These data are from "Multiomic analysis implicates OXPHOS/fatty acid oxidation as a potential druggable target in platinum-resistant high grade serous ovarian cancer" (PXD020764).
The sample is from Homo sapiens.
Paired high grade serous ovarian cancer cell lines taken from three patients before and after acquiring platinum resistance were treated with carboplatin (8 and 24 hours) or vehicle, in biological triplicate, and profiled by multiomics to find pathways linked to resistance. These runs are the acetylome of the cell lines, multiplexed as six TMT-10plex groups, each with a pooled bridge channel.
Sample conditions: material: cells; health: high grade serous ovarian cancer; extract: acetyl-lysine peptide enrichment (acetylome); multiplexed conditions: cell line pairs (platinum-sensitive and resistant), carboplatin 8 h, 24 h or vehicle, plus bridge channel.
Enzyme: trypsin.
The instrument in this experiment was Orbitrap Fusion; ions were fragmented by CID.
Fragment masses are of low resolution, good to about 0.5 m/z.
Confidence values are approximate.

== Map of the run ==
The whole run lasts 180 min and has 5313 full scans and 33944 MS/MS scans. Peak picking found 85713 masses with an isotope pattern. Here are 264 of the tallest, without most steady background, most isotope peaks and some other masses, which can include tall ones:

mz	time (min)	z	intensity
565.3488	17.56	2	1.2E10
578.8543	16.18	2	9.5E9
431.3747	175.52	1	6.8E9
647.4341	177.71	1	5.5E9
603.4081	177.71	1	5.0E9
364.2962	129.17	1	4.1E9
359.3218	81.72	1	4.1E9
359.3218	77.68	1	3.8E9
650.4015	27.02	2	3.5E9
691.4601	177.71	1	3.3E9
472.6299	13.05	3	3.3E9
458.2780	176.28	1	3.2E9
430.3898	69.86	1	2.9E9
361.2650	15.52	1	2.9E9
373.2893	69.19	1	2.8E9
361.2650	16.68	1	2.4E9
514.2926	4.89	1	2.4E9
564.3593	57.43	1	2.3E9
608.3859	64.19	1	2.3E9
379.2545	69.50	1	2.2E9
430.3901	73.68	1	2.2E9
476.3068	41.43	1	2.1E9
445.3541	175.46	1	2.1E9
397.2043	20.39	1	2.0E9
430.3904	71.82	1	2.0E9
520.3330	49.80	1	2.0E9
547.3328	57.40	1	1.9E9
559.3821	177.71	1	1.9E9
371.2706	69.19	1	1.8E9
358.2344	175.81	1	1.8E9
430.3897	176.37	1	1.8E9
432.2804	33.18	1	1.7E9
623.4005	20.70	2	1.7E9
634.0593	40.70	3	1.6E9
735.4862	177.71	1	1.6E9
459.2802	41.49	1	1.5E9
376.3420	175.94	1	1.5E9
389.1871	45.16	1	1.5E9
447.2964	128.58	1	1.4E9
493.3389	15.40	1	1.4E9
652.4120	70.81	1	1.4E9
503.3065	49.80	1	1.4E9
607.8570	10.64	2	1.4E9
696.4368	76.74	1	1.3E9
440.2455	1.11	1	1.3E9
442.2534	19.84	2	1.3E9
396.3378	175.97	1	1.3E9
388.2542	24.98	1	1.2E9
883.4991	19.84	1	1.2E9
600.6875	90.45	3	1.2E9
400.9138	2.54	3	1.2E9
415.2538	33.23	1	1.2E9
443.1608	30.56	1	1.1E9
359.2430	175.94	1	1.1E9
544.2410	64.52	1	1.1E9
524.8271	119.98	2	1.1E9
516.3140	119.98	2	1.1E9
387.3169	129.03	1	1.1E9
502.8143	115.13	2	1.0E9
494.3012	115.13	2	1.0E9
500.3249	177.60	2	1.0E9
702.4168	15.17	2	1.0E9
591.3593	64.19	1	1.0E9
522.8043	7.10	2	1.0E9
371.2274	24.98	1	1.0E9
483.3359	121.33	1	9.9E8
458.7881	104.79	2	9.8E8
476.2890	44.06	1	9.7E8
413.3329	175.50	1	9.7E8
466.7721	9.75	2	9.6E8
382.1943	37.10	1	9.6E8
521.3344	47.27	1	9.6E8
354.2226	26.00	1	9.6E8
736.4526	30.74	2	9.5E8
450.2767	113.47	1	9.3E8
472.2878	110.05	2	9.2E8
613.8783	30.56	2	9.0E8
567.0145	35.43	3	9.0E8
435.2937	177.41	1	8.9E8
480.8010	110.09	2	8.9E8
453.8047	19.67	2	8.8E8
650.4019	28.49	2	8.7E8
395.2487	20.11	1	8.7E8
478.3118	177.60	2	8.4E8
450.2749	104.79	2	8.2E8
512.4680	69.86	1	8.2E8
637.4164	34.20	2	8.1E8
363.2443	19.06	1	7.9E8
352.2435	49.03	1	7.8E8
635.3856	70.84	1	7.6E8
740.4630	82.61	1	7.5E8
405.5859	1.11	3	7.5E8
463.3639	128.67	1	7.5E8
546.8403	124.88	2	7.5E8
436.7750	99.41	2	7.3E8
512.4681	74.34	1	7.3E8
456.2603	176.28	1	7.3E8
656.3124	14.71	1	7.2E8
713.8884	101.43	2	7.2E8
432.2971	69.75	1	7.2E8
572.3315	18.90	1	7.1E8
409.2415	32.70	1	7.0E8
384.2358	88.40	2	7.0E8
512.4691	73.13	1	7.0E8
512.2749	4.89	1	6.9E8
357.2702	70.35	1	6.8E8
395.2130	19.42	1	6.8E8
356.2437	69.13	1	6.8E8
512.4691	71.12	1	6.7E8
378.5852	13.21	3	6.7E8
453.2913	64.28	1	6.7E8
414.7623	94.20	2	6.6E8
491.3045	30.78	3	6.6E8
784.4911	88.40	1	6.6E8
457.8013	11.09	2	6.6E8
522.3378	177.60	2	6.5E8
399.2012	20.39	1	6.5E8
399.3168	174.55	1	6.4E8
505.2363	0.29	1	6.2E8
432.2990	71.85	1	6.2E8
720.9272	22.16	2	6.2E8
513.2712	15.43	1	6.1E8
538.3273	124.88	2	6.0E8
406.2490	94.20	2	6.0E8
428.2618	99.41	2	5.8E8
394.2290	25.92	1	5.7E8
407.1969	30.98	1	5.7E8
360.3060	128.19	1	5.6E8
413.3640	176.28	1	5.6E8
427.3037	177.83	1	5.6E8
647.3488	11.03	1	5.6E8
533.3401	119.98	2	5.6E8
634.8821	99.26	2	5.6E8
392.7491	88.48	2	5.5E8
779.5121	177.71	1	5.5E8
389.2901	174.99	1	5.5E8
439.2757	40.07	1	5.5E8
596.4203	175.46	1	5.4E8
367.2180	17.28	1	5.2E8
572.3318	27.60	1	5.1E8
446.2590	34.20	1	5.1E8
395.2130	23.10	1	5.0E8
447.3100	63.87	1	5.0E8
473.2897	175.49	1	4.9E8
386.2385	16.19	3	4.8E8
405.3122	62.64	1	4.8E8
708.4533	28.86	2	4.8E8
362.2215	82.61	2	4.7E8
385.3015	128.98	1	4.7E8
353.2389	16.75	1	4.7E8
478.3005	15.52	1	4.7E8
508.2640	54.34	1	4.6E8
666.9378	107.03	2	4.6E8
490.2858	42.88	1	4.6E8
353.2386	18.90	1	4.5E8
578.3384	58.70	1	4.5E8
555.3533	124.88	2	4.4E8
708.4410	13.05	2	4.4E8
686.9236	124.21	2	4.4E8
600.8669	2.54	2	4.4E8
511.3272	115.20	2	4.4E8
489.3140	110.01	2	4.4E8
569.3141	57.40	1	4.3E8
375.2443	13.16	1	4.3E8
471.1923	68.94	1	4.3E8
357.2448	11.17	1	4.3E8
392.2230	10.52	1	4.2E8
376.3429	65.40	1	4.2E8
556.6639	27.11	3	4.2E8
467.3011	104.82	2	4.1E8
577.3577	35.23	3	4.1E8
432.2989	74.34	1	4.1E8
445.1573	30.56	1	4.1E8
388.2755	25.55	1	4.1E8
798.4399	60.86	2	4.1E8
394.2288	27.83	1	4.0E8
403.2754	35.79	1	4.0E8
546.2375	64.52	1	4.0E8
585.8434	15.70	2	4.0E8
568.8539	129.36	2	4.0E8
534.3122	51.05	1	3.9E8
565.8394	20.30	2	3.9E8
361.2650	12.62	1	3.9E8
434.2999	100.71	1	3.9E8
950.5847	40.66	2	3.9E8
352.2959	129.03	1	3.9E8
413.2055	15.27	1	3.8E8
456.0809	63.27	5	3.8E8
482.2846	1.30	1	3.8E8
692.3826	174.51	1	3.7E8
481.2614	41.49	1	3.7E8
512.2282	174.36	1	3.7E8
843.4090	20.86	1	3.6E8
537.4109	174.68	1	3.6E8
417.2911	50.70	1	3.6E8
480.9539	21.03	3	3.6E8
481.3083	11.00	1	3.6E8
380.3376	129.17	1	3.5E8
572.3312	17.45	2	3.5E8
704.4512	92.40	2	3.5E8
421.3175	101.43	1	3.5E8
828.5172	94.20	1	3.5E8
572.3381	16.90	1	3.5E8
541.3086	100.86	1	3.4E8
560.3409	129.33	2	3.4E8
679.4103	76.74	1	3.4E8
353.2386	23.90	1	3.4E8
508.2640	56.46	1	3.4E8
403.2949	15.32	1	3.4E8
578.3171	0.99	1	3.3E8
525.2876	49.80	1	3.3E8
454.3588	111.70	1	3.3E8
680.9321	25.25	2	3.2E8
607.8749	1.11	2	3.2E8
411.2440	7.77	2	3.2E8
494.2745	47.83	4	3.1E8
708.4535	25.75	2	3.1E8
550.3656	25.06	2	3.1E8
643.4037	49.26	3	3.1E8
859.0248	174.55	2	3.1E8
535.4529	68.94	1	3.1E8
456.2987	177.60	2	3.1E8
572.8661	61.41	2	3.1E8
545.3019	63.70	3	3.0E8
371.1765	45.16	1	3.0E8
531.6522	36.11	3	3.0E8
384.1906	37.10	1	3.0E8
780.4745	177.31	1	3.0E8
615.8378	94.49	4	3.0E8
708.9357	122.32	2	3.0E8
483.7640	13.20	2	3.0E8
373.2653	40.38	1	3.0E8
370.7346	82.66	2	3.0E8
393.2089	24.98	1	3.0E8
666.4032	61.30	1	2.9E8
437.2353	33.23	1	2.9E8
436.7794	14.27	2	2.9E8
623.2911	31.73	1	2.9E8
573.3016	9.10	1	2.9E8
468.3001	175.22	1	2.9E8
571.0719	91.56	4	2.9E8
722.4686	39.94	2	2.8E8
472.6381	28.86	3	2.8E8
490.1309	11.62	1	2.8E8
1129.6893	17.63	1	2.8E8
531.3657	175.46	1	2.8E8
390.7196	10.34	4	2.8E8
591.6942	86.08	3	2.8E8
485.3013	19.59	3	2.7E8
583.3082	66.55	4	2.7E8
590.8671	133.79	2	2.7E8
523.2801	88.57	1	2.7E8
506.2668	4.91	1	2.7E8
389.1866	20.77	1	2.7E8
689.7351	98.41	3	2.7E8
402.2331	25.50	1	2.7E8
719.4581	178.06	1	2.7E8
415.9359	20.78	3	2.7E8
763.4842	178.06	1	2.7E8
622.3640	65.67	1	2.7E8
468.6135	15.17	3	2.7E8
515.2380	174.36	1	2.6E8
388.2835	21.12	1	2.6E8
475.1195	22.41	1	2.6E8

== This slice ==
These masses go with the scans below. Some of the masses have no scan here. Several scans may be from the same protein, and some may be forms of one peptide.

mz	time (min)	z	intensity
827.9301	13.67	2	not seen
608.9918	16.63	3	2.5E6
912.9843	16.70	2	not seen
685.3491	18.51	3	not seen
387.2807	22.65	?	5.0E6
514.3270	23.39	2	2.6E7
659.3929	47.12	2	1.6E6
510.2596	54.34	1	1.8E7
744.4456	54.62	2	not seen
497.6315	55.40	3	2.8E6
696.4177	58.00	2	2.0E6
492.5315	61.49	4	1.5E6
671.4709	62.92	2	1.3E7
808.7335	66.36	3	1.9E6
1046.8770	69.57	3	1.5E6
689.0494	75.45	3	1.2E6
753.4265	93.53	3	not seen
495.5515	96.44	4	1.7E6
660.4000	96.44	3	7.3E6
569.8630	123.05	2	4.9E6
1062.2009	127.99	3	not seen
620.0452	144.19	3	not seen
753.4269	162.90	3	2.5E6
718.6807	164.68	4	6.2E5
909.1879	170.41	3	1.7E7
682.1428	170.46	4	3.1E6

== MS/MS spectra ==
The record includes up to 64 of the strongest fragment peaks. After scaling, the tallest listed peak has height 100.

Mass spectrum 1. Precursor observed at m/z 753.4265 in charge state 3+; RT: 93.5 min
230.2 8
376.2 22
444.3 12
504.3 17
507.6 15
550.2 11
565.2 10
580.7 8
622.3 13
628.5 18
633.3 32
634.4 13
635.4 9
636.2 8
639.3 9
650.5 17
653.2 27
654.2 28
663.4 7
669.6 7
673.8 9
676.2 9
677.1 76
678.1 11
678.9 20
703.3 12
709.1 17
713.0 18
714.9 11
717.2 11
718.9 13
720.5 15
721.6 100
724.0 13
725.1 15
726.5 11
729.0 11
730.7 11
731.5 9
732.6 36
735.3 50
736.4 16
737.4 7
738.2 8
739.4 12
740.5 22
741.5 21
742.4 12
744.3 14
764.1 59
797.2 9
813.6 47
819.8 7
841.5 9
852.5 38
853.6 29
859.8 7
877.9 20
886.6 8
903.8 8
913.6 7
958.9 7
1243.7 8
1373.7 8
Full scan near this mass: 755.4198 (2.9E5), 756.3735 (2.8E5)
Interpretation: (tmt)-LNEQASEEILK(ac)VEQK(tmt) (99%)
Source protein: Protein SET (SET, Q01105)
Assignments:
y1 376.2
y2 504.3
y3 633.3
y4 732.6
y7++ 565.2
y14++ 958.9
b9 1243.7
b9++ 622.3
b10++ 678.9
b11++ 764.1
b12++ 813.6
b13++ 877.9
y3 isotope 634.4

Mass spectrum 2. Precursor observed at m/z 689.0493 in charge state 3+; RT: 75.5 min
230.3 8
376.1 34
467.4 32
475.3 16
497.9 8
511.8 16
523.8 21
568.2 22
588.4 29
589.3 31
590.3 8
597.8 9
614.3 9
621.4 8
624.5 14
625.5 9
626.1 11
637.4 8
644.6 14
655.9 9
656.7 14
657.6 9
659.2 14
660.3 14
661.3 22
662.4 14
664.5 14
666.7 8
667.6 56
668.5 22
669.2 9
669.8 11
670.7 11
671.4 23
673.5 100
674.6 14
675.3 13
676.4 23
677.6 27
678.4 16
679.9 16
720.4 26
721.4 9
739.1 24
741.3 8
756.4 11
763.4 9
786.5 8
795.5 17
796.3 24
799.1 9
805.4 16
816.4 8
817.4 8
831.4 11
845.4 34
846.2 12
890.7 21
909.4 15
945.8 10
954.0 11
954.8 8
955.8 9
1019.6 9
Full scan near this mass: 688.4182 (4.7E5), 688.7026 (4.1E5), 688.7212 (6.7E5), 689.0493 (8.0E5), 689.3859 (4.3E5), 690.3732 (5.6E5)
Interpretation: (tmt)-QYFHQLEK(ac)MNVK(tmt) (99%)
Source protein: Leucine-rich PPR motif-containing protein, mitochondrial (LRPPRC, P42704)
Assignments:
y1 376.1
y2 475.3
y3 589.3
y4 720.4
y6 1019.6
b4 805.4
b5++ 467.4
b6++ 523.8
b7++ 588.4
b8++ 673.5
b9++ 739.1
b11++ 845.4
y3 isotope 590.3
y4 isotope 721.4

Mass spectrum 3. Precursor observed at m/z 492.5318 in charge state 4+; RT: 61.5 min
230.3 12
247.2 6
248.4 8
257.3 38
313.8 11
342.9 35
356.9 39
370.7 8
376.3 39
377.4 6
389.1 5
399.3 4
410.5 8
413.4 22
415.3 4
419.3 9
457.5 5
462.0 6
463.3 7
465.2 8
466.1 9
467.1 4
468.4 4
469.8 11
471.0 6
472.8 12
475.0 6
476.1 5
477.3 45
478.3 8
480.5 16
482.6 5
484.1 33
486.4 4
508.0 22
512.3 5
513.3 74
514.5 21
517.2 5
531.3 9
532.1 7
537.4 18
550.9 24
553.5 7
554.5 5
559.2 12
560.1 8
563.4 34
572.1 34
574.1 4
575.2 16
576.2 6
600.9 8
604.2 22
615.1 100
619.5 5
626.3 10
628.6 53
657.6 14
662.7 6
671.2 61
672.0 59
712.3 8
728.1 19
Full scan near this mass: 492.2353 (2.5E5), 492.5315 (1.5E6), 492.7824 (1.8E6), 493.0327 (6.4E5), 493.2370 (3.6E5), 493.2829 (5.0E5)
Interpretation: (tmt)-GQC(cam)HLQFQLIHK(tmt) (99%)
Source protein: Protein unc-13 homolog D (UNC13D, Q70J99)
Assignments:
y1 376.3
y2 513.3
y2++ 257.3
y3 626.3
y3++ 313.8
y6++ 508.0
y7++ 572.1
y8++ 628.6
b2 415.3
b3 575.2
b4 712.3
b4++ 356.9
b5++ 413.4
b6++ 477.3
b7++ 550.9
b8++ 615.1
b9++ 671.2
b10++ 728.1
y1 isotope 377.4
y2 isotope 514.5
b3 isotope 576.2

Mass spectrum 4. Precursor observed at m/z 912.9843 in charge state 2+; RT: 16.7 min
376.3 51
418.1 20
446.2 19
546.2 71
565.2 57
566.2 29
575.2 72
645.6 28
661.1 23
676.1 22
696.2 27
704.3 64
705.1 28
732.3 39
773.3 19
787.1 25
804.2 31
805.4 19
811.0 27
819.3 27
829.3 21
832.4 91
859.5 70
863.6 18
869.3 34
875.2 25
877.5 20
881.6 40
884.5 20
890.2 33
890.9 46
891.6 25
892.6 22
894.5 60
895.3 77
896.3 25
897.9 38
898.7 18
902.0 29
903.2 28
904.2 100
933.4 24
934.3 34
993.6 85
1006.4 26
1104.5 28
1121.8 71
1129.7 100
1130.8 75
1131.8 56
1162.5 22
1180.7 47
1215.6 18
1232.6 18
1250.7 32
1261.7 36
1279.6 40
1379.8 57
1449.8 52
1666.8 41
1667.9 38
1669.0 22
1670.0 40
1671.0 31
Interpretation: (tmt)-SEEEQSSSSVK(ac)K(tmt) (99%)
Source protein: Heterogeneous nuclear ribonucleoproteins C1/C2 (HNRNPC, P07910)
Assignments:
y1 376.3
y2 546.2
y3 645.6
y4 732.3
y5 819.3
y7 993.6
y8 1121.8
y9 1250.7
y10 1379.8
b2 446.2
b3 575.2
b4 704.3
b5 832.4
b7 1006.4
b9 1180.7
b10 1279.6
b11 1449.8
b9-H2O 1162.5
a2 418.1
precursor-H2O++ 904.2
b4 isotope 705.1

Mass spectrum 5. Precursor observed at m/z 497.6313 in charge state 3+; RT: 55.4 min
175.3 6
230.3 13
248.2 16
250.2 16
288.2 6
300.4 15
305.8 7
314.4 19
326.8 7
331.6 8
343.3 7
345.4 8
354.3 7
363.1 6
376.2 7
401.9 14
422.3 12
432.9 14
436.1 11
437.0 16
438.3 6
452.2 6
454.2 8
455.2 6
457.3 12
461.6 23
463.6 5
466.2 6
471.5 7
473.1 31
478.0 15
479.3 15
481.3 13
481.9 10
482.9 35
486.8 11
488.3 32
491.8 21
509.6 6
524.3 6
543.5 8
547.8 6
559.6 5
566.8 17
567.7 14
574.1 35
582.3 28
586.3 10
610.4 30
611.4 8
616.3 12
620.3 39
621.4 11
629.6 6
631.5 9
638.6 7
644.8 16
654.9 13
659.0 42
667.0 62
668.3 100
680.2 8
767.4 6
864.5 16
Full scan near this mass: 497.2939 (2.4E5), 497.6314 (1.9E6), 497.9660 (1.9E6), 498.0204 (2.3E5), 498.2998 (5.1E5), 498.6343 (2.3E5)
Interpretation: (tmt)-LRQPFFQK(ac)R (99%)
Source protein: Protein SET (SET, Q01105) (or a close relative)
Assignments:
y3 473.1
y4 620.3
y5 767.4
y6 864.5
y6++ 432.9
b1 343.3
b2++ 250.2
b3++ 314.4
b5++ 436.1
b7++ 574.1
b8++ 659.0
b2-H2O 481.3
b3-NH3 610.4
precursor-H2O+++ 491.8
b3-NH3 isotope 611.4
y4 isotope 621.4

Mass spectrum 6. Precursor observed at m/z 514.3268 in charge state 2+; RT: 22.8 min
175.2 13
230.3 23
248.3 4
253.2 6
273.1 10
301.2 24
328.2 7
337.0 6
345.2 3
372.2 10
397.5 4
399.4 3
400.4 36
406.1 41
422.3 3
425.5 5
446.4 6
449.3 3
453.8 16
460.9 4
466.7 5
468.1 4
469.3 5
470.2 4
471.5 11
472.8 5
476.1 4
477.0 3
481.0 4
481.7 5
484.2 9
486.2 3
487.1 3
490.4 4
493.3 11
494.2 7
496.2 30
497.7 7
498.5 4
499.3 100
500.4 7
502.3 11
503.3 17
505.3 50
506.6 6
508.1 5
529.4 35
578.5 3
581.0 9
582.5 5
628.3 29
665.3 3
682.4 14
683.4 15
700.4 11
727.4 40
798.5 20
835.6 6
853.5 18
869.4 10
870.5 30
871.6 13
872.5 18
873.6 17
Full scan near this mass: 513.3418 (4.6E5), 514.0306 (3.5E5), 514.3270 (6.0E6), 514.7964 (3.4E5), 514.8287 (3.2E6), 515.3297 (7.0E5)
Interpretation: (tmt)-AVVPSK(ac)R (98%)
Source protein: Heterogeneous nuclear ribonucleoproteins C1/C2 (HNRNPC, P07910) (or a close relative)
Assignments:
y1 175.2
y2 345.2
y4 529.4
y5 628.3
y6 727.4
b1 301.2
b2 400.4
b3 499.3
b5 683.4
b6 853.5
y2-NH3 328.2
b4-H2O 578.5
b5-H2O 665.3
b6-H2O 835.6
a1 273.1
a2 372.2
a3 471.5
precursor-H2O++ 505.3
b3 isotope 500.4

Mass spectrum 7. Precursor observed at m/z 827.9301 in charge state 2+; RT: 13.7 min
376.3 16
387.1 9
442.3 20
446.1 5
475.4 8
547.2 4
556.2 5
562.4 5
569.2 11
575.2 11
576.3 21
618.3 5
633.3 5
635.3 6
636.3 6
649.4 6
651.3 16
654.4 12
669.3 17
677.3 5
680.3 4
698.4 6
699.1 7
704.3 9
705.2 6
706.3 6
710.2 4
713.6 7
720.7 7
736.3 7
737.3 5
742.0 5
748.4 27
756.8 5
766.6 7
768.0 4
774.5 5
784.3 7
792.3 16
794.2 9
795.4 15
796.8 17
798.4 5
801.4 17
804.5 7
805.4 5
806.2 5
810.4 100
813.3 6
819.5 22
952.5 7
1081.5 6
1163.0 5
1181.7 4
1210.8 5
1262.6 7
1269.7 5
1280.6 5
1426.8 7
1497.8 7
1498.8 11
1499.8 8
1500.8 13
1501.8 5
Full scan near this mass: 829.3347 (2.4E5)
Compared with scan 4, this peptide measures about 170.11 Da lighter. Recurring here: that scan's b2, b3, b4 and y1. Moved by the same mass: scan 4's y3 to 475.4 (y2 here), y4 to 562.4 (y3 here), y5 to 649.4 (y4 here).
Interpretation: (tmt)-SEEEQSSSSVK(tmt) (90%)
Source protein: Heterogeneous nuclear ribonucleoproteins C1/C2 (HNRNPC, P07910)
Assignments:
y1 376.3
y2 475.4
y3 562.4
y4 649.4
y5 736.3
b2 446.1
b3 575.2
b4 704.3
b10-NH3 1262.6
a3 547.2

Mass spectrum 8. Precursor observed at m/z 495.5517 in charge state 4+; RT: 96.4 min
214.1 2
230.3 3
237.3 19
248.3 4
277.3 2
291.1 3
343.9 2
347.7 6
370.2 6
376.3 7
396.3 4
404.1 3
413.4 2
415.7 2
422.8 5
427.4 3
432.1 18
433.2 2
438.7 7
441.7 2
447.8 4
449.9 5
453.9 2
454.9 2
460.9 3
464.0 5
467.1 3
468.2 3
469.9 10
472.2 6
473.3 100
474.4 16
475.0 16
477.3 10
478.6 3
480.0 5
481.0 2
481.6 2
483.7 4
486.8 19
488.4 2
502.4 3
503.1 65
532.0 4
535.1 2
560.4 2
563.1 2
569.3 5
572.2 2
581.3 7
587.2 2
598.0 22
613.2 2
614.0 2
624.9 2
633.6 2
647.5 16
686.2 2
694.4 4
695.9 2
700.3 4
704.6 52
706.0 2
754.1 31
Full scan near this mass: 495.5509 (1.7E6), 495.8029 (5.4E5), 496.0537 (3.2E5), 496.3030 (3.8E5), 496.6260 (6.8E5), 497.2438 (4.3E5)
Interpretation: (tmt)-HTIIISWGGVNVPK(tmt) (99%)
Source protein: Filamin-C (FLNC, Q14315)
Assignments:
y1 376.3
y2 473.3
y2++ 237.3
b3 581.3
b4 694.4
b9++ 598.0
b10++ 647.5
b11++ 704.6
b12++ 754.1
y2 isotope 474.4

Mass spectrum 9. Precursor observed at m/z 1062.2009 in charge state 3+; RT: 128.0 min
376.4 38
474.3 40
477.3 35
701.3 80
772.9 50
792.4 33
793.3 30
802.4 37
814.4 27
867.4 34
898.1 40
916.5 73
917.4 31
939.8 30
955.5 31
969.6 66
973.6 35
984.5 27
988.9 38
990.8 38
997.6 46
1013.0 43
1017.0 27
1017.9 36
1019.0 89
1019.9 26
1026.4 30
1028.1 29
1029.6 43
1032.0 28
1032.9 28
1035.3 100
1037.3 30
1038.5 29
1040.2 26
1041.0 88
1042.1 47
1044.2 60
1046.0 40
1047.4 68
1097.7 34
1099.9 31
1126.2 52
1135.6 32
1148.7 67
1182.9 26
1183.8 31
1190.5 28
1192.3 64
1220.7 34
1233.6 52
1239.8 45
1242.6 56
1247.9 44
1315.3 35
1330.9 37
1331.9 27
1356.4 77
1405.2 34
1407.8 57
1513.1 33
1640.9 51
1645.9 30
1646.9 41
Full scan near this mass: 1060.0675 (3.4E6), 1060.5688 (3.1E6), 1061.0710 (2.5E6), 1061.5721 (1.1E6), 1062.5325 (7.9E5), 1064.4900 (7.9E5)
Interpretation: (tmt)-EDGPSVFGSFFLQHC(cam)VTMNTPVEK(tmt) (99%)
Source protein: Leucine-rich PPR motif-containing protein, mitochondrial (LRPPRC, P42704)
Assignments:
y1 376.4
y4 701.3
y5 802.4
y6 916.5
y7 1047.4
y8 1148.7
y9 1247.9
y10 1407.8
y15++ 1041.0
y22++ 1356.4
b2 474.3
b6 814.4
b13 1640.9
b15++ 969.6
b16++ 1019.0
b19++ 1192.3
b20++ 1242.6
b23++ 1405.2
y15-H2O++ or y15-NH3++ 1032.0
y6 isotope 917.4

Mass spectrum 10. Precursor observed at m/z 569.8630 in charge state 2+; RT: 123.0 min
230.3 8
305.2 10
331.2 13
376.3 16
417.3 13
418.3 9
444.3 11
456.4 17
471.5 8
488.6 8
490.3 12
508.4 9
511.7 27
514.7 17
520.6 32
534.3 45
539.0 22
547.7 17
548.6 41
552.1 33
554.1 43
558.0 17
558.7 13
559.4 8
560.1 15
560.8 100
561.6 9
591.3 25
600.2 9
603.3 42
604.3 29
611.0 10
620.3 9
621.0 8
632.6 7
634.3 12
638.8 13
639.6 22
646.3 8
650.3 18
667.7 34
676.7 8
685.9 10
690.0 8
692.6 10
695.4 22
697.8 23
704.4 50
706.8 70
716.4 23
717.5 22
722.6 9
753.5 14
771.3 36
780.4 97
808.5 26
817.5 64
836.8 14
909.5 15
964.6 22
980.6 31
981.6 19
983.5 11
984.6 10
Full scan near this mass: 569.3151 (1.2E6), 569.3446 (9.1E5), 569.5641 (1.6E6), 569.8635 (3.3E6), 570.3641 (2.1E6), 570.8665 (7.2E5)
Interpretation: (tmt)-TLFILFR (99%)
Source protein: Zinc finger CCHC domain-containing protein 3 (ZCCHC3, Q9NUD5)
Assignments:
y5 695.4
y6 808.5
b1 331.2
b2 444.3
b3 591.3
b4 704.4
b5 817.5
b6 964.6
y3-H2O 417.3
precursor-H2O++ 560.8

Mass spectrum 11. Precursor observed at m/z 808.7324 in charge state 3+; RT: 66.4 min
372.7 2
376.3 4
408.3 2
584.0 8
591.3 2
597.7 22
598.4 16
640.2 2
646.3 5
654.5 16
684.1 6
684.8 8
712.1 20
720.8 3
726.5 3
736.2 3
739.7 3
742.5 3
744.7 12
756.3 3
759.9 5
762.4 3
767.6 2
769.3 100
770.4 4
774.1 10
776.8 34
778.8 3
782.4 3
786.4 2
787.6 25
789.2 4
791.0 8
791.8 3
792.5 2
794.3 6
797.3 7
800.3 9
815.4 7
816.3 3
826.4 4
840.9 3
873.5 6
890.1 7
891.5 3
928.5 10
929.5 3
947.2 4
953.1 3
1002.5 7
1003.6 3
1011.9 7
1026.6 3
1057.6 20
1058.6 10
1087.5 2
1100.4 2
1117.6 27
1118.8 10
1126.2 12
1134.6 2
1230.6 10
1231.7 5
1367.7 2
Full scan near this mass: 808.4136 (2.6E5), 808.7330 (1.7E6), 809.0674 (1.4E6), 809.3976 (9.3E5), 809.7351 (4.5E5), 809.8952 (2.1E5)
Interpretation: (tmt)-EQQEAIEHIDEVQNEIDR (99%)
Source protein: Protein SET (SET, Q01105) (or a close relative)
Assignments:
y5 646.3
y6 774.1
y7 873.5
y8 1002.5
y9 1117.6
y10 1230.6
y11 1367.7
y14++ 840.9
b5 815.4
b6 928.5
b7 1057.6
b8++ 597.7
b9++ 654.5
b10++ 712.1
b11++ 776.8
b13++ 890.1
b14++ 947.2
b4-H2O 726.5
a5 787.6
b5 isotope 816.3
b6 isotope 929.5
y8 isotope 1003.6
b7 isotope 1058.6
y9 isotope 1118.8
y10 isotope 1231.7

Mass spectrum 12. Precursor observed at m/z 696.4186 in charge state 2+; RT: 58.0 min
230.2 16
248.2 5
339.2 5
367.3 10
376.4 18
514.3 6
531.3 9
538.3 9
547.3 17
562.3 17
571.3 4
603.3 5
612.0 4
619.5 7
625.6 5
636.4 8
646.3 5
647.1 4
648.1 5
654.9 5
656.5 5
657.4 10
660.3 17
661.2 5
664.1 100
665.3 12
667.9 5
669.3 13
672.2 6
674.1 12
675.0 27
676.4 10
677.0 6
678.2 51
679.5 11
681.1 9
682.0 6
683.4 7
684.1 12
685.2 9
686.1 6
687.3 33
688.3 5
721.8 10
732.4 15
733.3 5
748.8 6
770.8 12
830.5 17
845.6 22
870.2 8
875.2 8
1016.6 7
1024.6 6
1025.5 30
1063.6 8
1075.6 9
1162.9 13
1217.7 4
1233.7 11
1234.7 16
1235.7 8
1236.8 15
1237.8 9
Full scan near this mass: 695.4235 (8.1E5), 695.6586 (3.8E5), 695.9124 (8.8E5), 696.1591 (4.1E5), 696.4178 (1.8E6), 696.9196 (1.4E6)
Interpretation: (tmt)-STEIK(ac)WK(tmt) (99%)
Source protein: Protein SET (SET, Q01105)
Assignments:
y1 376.4
y2 562.3
y3 732.4
y4 845.6
y6 1075.6
y6++ 538.3
b3 547.3
b4 660.3
b5 830.5
b6 1016.6
precursor-H2O++ 687.3
b4 isotope 661.2
y3 isotope 733.3

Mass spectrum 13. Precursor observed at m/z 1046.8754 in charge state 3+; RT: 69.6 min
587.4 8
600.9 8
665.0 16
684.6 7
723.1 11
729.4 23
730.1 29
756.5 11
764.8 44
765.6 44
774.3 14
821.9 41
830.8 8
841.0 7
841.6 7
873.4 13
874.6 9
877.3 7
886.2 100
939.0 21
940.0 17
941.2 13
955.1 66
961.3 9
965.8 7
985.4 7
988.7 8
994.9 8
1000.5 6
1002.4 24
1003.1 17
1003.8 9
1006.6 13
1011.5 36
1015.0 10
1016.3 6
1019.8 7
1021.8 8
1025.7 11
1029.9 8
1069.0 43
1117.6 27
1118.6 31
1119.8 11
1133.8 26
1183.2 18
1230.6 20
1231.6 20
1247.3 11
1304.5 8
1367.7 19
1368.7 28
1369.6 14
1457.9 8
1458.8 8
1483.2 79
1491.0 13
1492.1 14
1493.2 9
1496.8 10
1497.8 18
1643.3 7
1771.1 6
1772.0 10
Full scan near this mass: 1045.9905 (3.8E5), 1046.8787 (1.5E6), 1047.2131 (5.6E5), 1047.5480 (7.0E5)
Compared with scan 11, the neutral mass is about 714.43 Da heavier. Shared peaks include that scan's y6, y7, y9, y10, y11 and y14++. Shifted by that mass, divided by the ion's charge: scan 11's b7 to 1772.0 (b11 here), b8++ to 955.1 (b12++ here), b9++ to 1011.5 (b13++ here), b10++ to 1069.0 (b14++ here), b11++ to 1133.8 (b15++ here).
Interpretation: (tmt)-K(tmt)GEK(ac)EQQ(deam)EAIEHIDEVQNEIDR (70%); or (tmt)-K(tmt)GEK(ac)EQ(deam)QEAIEHIDEVQNEIDR (20%)
Source protein: Protein SET (SET, Q01105) (or a close relative)
Assignments, taking the likeliest candidate:
y6 774.3
y7 873.4
y9 1117.6
y10 1230.6
y11 1367.7
y11++ 684.6
y12 1496.8
y14++ 841.0
b1 587.4
b6++ 600.9
b8 1458.8
b8++ 730.1
b9++ 765.6
b10++ 821.9
b11 1772.0
b12++ 955.1
b13++ 1011.5
b14++ 1069.0
b15++ 1133.8
b16++ 1183.2
b17++ 1247.3
b18++ 1304.5
b19++ 1368.7
b21++ 1483.2
y8-NH3 985.4

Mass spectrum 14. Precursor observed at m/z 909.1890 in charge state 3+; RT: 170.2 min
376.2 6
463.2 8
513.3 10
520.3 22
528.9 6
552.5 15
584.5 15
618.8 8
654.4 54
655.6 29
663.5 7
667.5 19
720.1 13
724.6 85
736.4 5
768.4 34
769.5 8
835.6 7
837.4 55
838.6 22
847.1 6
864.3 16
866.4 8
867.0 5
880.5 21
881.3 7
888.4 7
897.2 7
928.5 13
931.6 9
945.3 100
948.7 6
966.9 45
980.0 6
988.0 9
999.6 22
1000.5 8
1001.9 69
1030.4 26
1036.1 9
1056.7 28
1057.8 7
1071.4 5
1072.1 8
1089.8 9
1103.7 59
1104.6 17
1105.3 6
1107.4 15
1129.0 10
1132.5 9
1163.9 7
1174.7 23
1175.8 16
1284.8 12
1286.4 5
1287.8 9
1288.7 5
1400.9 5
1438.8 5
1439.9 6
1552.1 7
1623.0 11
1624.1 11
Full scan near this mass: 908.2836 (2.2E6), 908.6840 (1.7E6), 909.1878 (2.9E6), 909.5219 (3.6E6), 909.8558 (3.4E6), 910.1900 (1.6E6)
Interpretation: (tmt)-GLIAAIC(cam)AGPTALLAHEIGFGSK(tmt) (99%)
Source protein: Parkinson disease protein 7 (PARK7, Q99497)
Assignments:
y1 376.2
y2 463.2
y3 520.3
y4 667.5
y5 724.6
y6 837.4
y7 966.9
y8 1103.7
y8++ 552.5
y9 1174.7
y10 1287.8
y11 1400.9
y12++ 736.4
y14++ 835.6
y15++ 864.3
y18++ 1036.1
y20++ 1107.4
y21++ 1163.9
b3 513.3
b4 584.5
b6 768.4
b7 928.5
b8 999.6
b9 1056.7
b12++ 663.5
b13 1438.8
b13++ 720.1
b14 1552.1
b15 1623.0
b16++ 880.5
b17++ 945.3
b18++ 1001.9
b19++ 1030.4
b21++ 1132.5
y7-H2O 948.7
b12-H2O++ 654.4
b6 isotope 769.5
y6 isotope 838.6
b8 isotope 1000.5
b9 isotope 1057.8
y8 isotope 1104.6
y10 isotope 1288.7
b13 isotope 1439.9
b15 isotope 1624.1

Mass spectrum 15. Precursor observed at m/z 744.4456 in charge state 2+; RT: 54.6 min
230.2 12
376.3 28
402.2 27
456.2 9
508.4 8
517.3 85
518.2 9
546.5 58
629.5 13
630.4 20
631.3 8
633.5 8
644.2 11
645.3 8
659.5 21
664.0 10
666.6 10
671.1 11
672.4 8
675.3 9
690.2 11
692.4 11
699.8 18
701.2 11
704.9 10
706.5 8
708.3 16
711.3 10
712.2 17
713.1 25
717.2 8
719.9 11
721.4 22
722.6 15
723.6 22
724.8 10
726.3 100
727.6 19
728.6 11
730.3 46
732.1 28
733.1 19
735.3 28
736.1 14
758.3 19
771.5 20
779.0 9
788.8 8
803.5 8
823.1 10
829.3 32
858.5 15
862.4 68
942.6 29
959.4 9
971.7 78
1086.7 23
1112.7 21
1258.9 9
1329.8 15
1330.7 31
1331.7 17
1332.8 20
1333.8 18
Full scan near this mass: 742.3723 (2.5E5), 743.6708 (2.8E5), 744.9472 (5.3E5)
Interpretation: (tmt)-GDDLQAIK(ac)K(tmt) (99%)
Source protein: Heterogeneous nuclear ribonucleoproteins C1/C2 (HNRNPC, P07910)
Assignments:
y1 376.3
y2 546.5
y3 659.5
y4 730.3
y5 858.5
y6 971.7
y7 1086.7
b2 402.2
b3 517.3
b4 630.4
b5 758.3
b6 829.3
b7 942.6
b8 1112.7
precursor-H2O++ 735.3
b3 isotope 518.2
b4 isotope 631.3

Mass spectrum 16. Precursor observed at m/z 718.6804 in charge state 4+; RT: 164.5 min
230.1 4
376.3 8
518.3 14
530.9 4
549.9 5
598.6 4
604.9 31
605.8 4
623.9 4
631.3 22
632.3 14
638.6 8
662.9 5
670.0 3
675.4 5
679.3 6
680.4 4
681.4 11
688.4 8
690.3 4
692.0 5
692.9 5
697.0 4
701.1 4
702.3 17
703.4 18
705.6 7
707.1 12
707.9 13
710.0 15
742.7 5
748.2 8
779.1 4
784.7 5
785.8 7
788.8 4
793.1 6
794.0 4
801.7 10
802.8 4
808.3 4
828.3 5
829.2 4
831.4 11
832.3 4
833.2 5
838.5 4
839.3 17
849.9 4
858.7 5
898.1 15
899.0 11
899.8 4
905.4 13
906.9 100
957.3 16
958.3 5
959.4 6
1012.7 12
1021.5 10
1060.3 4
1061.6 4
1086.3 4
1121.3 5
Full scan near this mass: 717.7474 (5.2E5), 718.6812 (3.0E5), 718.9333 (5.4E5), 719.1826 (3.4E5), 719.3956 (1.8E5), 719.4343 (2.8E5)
Interpretation: (tmt)-C(cam)GAIAEQTPILLLFLLRNSRK(tmt) (99%)
Source protein: Leucine-rich PPR motif-containing protein, mitochondrial (LRPPRC, P42704)
Assignments:
y1 376.3
y9++ 688.4
y11++ 801.7
y13++ 906.9
y13+++ 604.9
y14++ 957.3
y15++ 1021.5
y15+++ 681.4
y17++ 1121.3
b3 518.3
b4 631.3
b5 702.3
b6 831.4
b7 959.4
y13-NH3++ or y13-H2O++ 898.1
b6 isotope 832.3

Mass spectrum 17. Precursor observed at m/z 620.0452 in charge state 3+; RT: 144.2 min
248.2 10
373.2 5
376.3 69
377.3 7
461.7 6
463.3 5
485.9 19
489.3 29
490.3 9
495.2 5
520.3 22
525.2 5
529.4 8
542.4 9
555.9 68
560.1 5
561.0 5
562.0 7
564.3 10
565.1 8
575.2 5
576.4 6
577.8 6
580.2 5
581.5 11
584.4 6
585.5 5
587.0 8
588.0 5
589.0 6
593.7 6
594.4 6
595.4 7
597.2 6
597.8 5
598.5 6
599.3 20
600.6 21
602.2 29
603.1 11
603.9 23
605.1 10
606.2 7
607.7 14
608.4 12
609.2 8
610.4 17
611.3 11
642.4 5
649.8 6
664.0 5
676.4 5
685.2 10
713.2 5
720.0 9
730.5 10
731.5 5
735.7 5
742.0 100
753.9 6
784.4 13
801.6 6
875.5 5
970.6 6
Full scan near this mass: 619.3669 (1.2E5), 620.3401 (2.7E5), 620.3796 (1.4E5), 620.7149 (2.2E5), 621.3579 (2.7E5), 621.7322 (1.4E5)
Interpretation: (tmt)-EALQLWSALQLK(tmt) (95%)
Source protein: Ketosamine-3-kinase (FN3KRP, Q9HA64)
Assignments:
y1 376.3
y2 489.3
y4 730.5
y5 801.6
y8++ 594.4
b5 784.4
b6 970.6
b6++ 485.9
b10++ 685.2
b11++ 742.0
y3-H2O 599.3
b7-H2O++ 520.3
b8-H2O++ 555.9
y1 isotope 377.3
y2 isotope 490.3
y4 isotope 731.5

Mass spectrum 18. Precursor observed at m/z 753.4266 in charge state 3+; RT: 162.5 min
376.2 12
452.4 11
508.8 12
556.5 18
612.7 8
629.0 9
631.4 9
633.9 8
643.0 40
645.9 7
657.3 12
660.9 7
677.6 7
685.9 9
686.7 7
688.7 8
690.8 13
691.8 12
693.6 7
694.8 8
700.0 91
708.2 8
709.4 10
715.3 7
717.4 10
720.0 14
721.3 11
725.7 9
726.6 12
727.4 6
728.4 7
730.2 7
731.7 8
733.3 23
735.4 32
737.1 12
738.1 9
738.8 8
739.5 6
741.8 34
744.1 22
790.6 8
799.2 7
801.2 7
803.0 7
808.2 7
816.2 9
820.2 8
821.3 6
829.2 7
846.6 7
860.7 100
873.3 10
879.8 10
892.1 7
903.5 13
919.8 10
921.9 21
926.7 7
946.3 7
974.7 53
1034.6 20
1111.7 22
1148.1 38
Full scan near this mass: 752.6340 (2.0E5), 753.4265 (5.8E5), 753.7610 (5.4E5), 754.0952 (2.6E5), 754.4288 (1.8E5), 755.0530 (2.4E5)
Interpretation: (tmt)-WGLAYTLLHNPTLQVFR (99%)
Source protein: Receptor for retinol uptake STRA6 (STRA6, Q9BX79)
Assignments:
y7 860.7
y8 974.7
y9 1111.7
y9++ 556.5
y12++ 720.0
b7 1034.6
b8 1148.1
b9++ 643.0
b10++ 700.0
b12++ 799.2
b14++ 919.8
b13-H2O++ 846.6

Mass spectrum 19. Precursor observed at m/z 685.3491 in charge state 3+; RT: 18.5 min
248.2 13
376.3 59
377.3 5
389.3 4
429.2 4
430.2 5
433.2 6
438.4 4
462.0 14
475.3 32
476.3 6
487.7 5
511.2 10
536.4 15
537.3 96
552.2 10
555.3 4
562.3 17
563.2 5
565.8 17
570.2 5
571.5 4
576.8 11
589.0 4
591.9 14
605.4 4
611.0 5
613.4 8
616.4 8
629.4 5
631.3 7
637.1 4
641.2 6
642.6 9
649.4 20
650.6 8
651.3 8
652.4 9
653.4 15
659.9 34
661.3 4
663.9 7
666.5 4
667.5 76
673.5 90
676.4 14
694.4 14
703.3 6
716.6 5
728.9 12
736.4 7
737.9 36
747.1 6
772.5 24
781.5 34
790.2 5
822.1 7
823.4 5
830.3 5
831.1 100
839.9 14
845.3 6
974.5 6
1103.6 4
Relative to scan 7, this peptide measures about 399.18 Da heavier. The peaks in common include scan 7's y1, y2, y3, y4 and y5. Moved by the same mass: that scan's b2 to 845.3 (b5 here), b3 to 974.5 (b6 here), b4 to 1103.6 (b7 here).
Interpretation: (tmt)-NDK(ac)SEEEQSSSSVK(tmt) (99%)
Source protein: Heterogeneous nuclear ribonucleoproteins C1/C2 (HNRNPC, P07910)
Assignments:
y1 376.3
y2 475.3
y3 562.3
y4 649.4
y5 736.4
y6 823.4
y9++ 605.4
b3 629.4
b5 845.3
b6 974.5
b6++ 487.7
b7 1103.6
b7++ 552.2
b8++ 616.4
b9++ 659.9
b10++ 703.3
b11++ 747.1
b13++ 839.9
y4-H2O 631.3
b10-H2O++ 694.4
b11-H2O++ 737.9
b12-H2O++ 781.5
b13-H2O++ 831.1
y1 isotope 377.3
y3 isotope 563.2

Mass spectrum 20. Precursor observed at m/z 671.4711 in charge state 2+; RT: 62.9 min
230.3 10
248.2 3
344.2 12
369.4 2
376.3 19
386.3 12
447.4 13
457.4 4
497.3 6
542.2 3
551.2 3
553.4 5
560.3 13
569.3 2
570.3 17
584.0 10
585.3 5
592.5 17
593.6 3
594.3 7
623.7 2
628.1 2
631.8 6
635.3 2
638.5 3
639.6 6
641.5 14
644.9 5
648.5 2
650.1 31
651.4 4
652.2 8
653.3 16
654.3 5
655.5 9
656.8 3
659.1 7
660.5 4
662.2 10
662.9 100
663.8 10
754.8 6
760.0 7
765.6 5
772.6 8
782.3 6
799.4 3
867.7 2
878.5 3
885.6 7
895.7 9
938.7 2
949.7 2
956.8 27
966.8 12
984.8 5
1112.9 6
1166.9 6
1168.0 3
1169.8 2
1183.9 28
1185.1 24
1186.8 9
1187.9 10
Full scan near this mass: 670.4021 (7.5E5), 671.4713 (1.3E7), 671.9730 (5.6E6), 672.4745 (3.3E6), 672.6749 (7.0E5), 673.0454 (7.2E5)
Interpretation: (tmt)-RALVILAK(tmt) (99%)
Source protein: Parkinson disease protein 7 (PARK7, Q99497)
Assignments:
y1 376.3
y2 447.4
y3 560.3
y5 772.6
y6 885.6
y7 956.8
b1 386.3
b2 457.4
b6 895.7
b7 966.8
y4-H2O 655.5
b3-NH3 553.4
b5-NH3 765.6
b7-NH3 949.7
a4 641.5
precursor-H2O++ 662.9

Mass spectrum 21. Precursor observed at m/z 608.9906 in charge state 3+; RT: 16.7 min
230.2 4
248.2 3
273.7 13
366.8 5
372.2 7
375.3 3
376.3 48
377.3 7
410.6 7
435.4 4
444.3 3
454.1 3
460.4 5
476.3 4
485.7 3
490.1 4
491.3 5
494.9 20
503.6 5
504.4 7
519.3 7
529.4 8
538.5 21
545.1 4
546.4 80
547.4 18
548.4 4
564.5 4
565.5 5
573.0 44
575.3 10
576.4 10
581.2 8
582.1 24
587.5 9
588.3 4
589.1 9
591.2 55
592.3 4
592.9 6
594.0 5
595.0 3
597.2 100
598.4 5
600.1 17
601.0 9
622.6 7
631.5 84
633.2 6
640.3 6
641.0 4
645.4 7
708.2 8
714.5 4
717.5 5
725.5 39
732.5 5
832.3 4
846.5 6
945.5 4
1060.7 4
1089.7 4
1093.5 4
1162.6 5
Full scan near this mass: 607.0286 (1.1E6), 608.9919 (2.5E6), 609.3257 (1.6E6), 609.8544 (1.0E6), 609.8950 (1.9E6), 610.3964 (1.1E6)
Same neutral mass as scan 4, in a different charge state and at about the same time. The peaks in common include scan 4's b3, b5, y1, y2, y3 and y4.
Interpretation: (tmt)-SEEEQSSSSVK(ac)K(tmt) (99%)
Source protein: Heterogeneous nuclear ribonucleoproteins C1/C2 (HNRNPC, P07910)
Assignments:
y1 376.3
y2 546.4
y2++ 273.7
y3 645.4
y4 732.5
b3 575.3
b5 832.3
b8 1093.5
b9++ 591.2
b10++ 640.3
b11++ 725.5
y4-H2O 714.5
b7-H2O++ 494.9
b8-H2O++ 538.5
b9-H2O++ 582.1
b10-H2O++ 631.5
y1 isotope 377.3

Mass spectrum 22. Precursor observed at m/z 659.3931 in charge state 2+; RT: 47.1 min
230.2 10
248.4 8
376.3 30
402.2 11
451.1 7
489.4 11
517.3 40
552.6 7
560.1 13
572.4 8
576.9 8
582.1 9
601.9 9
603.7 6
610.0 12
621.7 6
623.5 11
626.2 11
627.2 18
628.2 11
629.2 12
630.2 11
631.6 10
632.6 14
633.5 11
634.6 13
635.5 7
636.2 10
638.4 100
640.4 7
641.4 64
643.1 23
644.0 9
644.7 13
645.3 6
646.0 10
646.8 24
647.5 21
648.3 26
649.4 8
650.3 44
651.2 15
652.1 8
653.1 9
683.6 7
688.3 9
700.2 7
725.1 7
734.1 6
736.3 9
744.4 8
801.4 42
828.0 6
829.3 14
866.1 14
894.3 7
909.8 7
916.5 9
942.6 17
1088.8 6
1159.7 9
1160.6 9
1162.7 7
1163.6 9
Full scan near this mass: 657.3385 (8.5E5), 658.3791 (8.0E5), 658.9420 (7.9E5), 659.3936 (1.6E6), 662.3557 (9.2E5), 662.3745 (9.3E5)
Relative to scan 15, this peptide measures about 170.11 Da lighter. The peaks in common include that scan's b2, b3, b6, b7 and y1. Moved by the same mass: that scan's y3 to 489.4 (y2 here), y5 to 688.3 (y4 here), y6 to 801.4 (y5 here), y7 to 916.5 (y6 here).
Interpretation: (tmt)-GDDLQAIK(tmt) (99%)
Source protein: Heterogeneous nuclear ribonucleoproteins C1/C2 (HNRNPC, P07910) (or a close relative)
Assignments:
y1 376.3
y2 489.4
y4 688.3
y5 801.4
y6 916.5
b2 402.2
b3 517.3
b6 829.3
b7 942.6
precursor-H2O++ 650.3

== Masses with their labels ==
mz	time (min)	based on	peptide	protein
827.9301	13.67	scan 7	(tmt)-SEEEQSSSSVK(tmt)	HNRNPC
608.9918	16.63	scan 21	(tmt)-SEEEQSSSSVK(ac)K(tmt)	HNRNPC
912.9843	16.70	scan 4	(tmt)-SEEEQSSSSVK(ac)K(tmt)	HNRNPC
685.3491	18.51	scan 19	(tmt)-NDK(ac)SEEEQSSSSVK(tmt)	HNRNPC
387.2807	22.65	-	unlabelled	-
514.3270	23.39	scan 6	(tmt)-AVVPSK(ac)R	HNRNPC (or a close relative)
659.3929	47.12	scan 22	(tmt)-GDDLQAIK(tmt)	HNRNPC (or a close relative)
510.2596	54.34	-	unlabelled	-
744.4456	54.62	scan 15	(tmt)-GDDLQAIK(ac)K(tmt)	HNRNPC
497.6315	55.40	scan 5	(tmt)-LRQPFFQK(ac)R	SET (or a close relative)
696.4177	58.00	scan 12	(tmt)-STEIK(ac)WK(tmt)	SET
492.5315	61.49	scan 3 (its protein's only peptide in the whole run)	(tmt)-GQC(cam)HLQFQLIHK(tmt)	UNC13D (rests on one peptide)
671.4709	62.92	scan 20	(tmt)-RALVILAK(tmt)	PARK7
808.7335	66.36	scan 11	(tmt)-EQQEAIEHIDEVQNEIDR	SET (or a close relative)
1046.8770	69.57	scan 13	(tmt)-K(tmt)GEK(ac)EQQ(deam)EAIEHIDEVQNEIDR (uncertain)	SET (or a close relative)
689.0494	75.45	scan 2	(tmt)-QYFHQLEK(ac)MNVK(tmt)	LRPPRC
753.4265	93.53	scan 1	(tmt)-LNEQASEEILK(ac)VEQK(tmt)	SET
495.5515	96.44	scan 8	(tmt)-HTIIISWGGVNVPK(tmt)	FLNC
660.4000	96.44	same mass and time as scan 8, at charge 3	(tmt)-HTIIISWGGVNVPK(tmt)	FLNC
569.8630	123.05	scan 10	(tmt)-TLFILFR	ZCCHC3
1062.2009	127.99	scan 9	(tmt)-EDGPSVFGSFFLQHC(cam)VTMNTPVEK(tmt)	LRPPRC
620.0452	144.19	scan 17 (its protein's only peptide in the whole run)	(tmt)-EALQLWSALQLK(tmt)	FN3KRP (rests on one peptide)
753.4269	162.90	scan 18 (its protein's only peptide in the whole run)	(tmt)-WGLAYTLLHNPTLQVFR	STRA6 (rests on one peptide)
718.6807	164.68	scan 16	(tmt)-C(cam)GAIAEQTPILLLFLLRNSRK(tmt)	LRPPRC
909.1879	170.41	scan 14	(tmt)-GLIAAIC(cam)AGPTALLAHEIGFGSK(tmt)	PARK7
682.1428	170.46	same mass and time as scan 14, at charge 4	(tmt)-GLIAAIC(cam)AGPTALLAHEIGFGSK(tmt)	PARK7

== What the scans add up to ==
- Scans 1, 5, 11, 12 and 13: 5 peptides of Protein SET (SET, Q01105). These scans cover residues 36-72, 76-84 and 168-174 of its 290 residues. 3 of the peptides could also come from a close relative.
- Scans 2, 9 and 16: 3 peptides of Leucine-rich PPR motif-containing protein, mitochondrial (LRPPRC, P42704). These scans cover residues 366-389, 606-617 and 1277-1297 of its 1394 residues.
- Scans 4, 6, 7, 15, 19, 21 and 22: 6 peptides of Heterogeneous nuclear ribonucleoproteins C1/C2 (HNRNPC, P07910). These scans cover residues 152-158, 190-198 and 230-244 of its 306 residues. 2 of the peptides could also come from a close relative.
- Scans 14 and 20: 2 peptides of Parkinson disease protein 7 (PARK7, Q99497). These scans cover residues 5-12 and 100-122 of its 189 residues.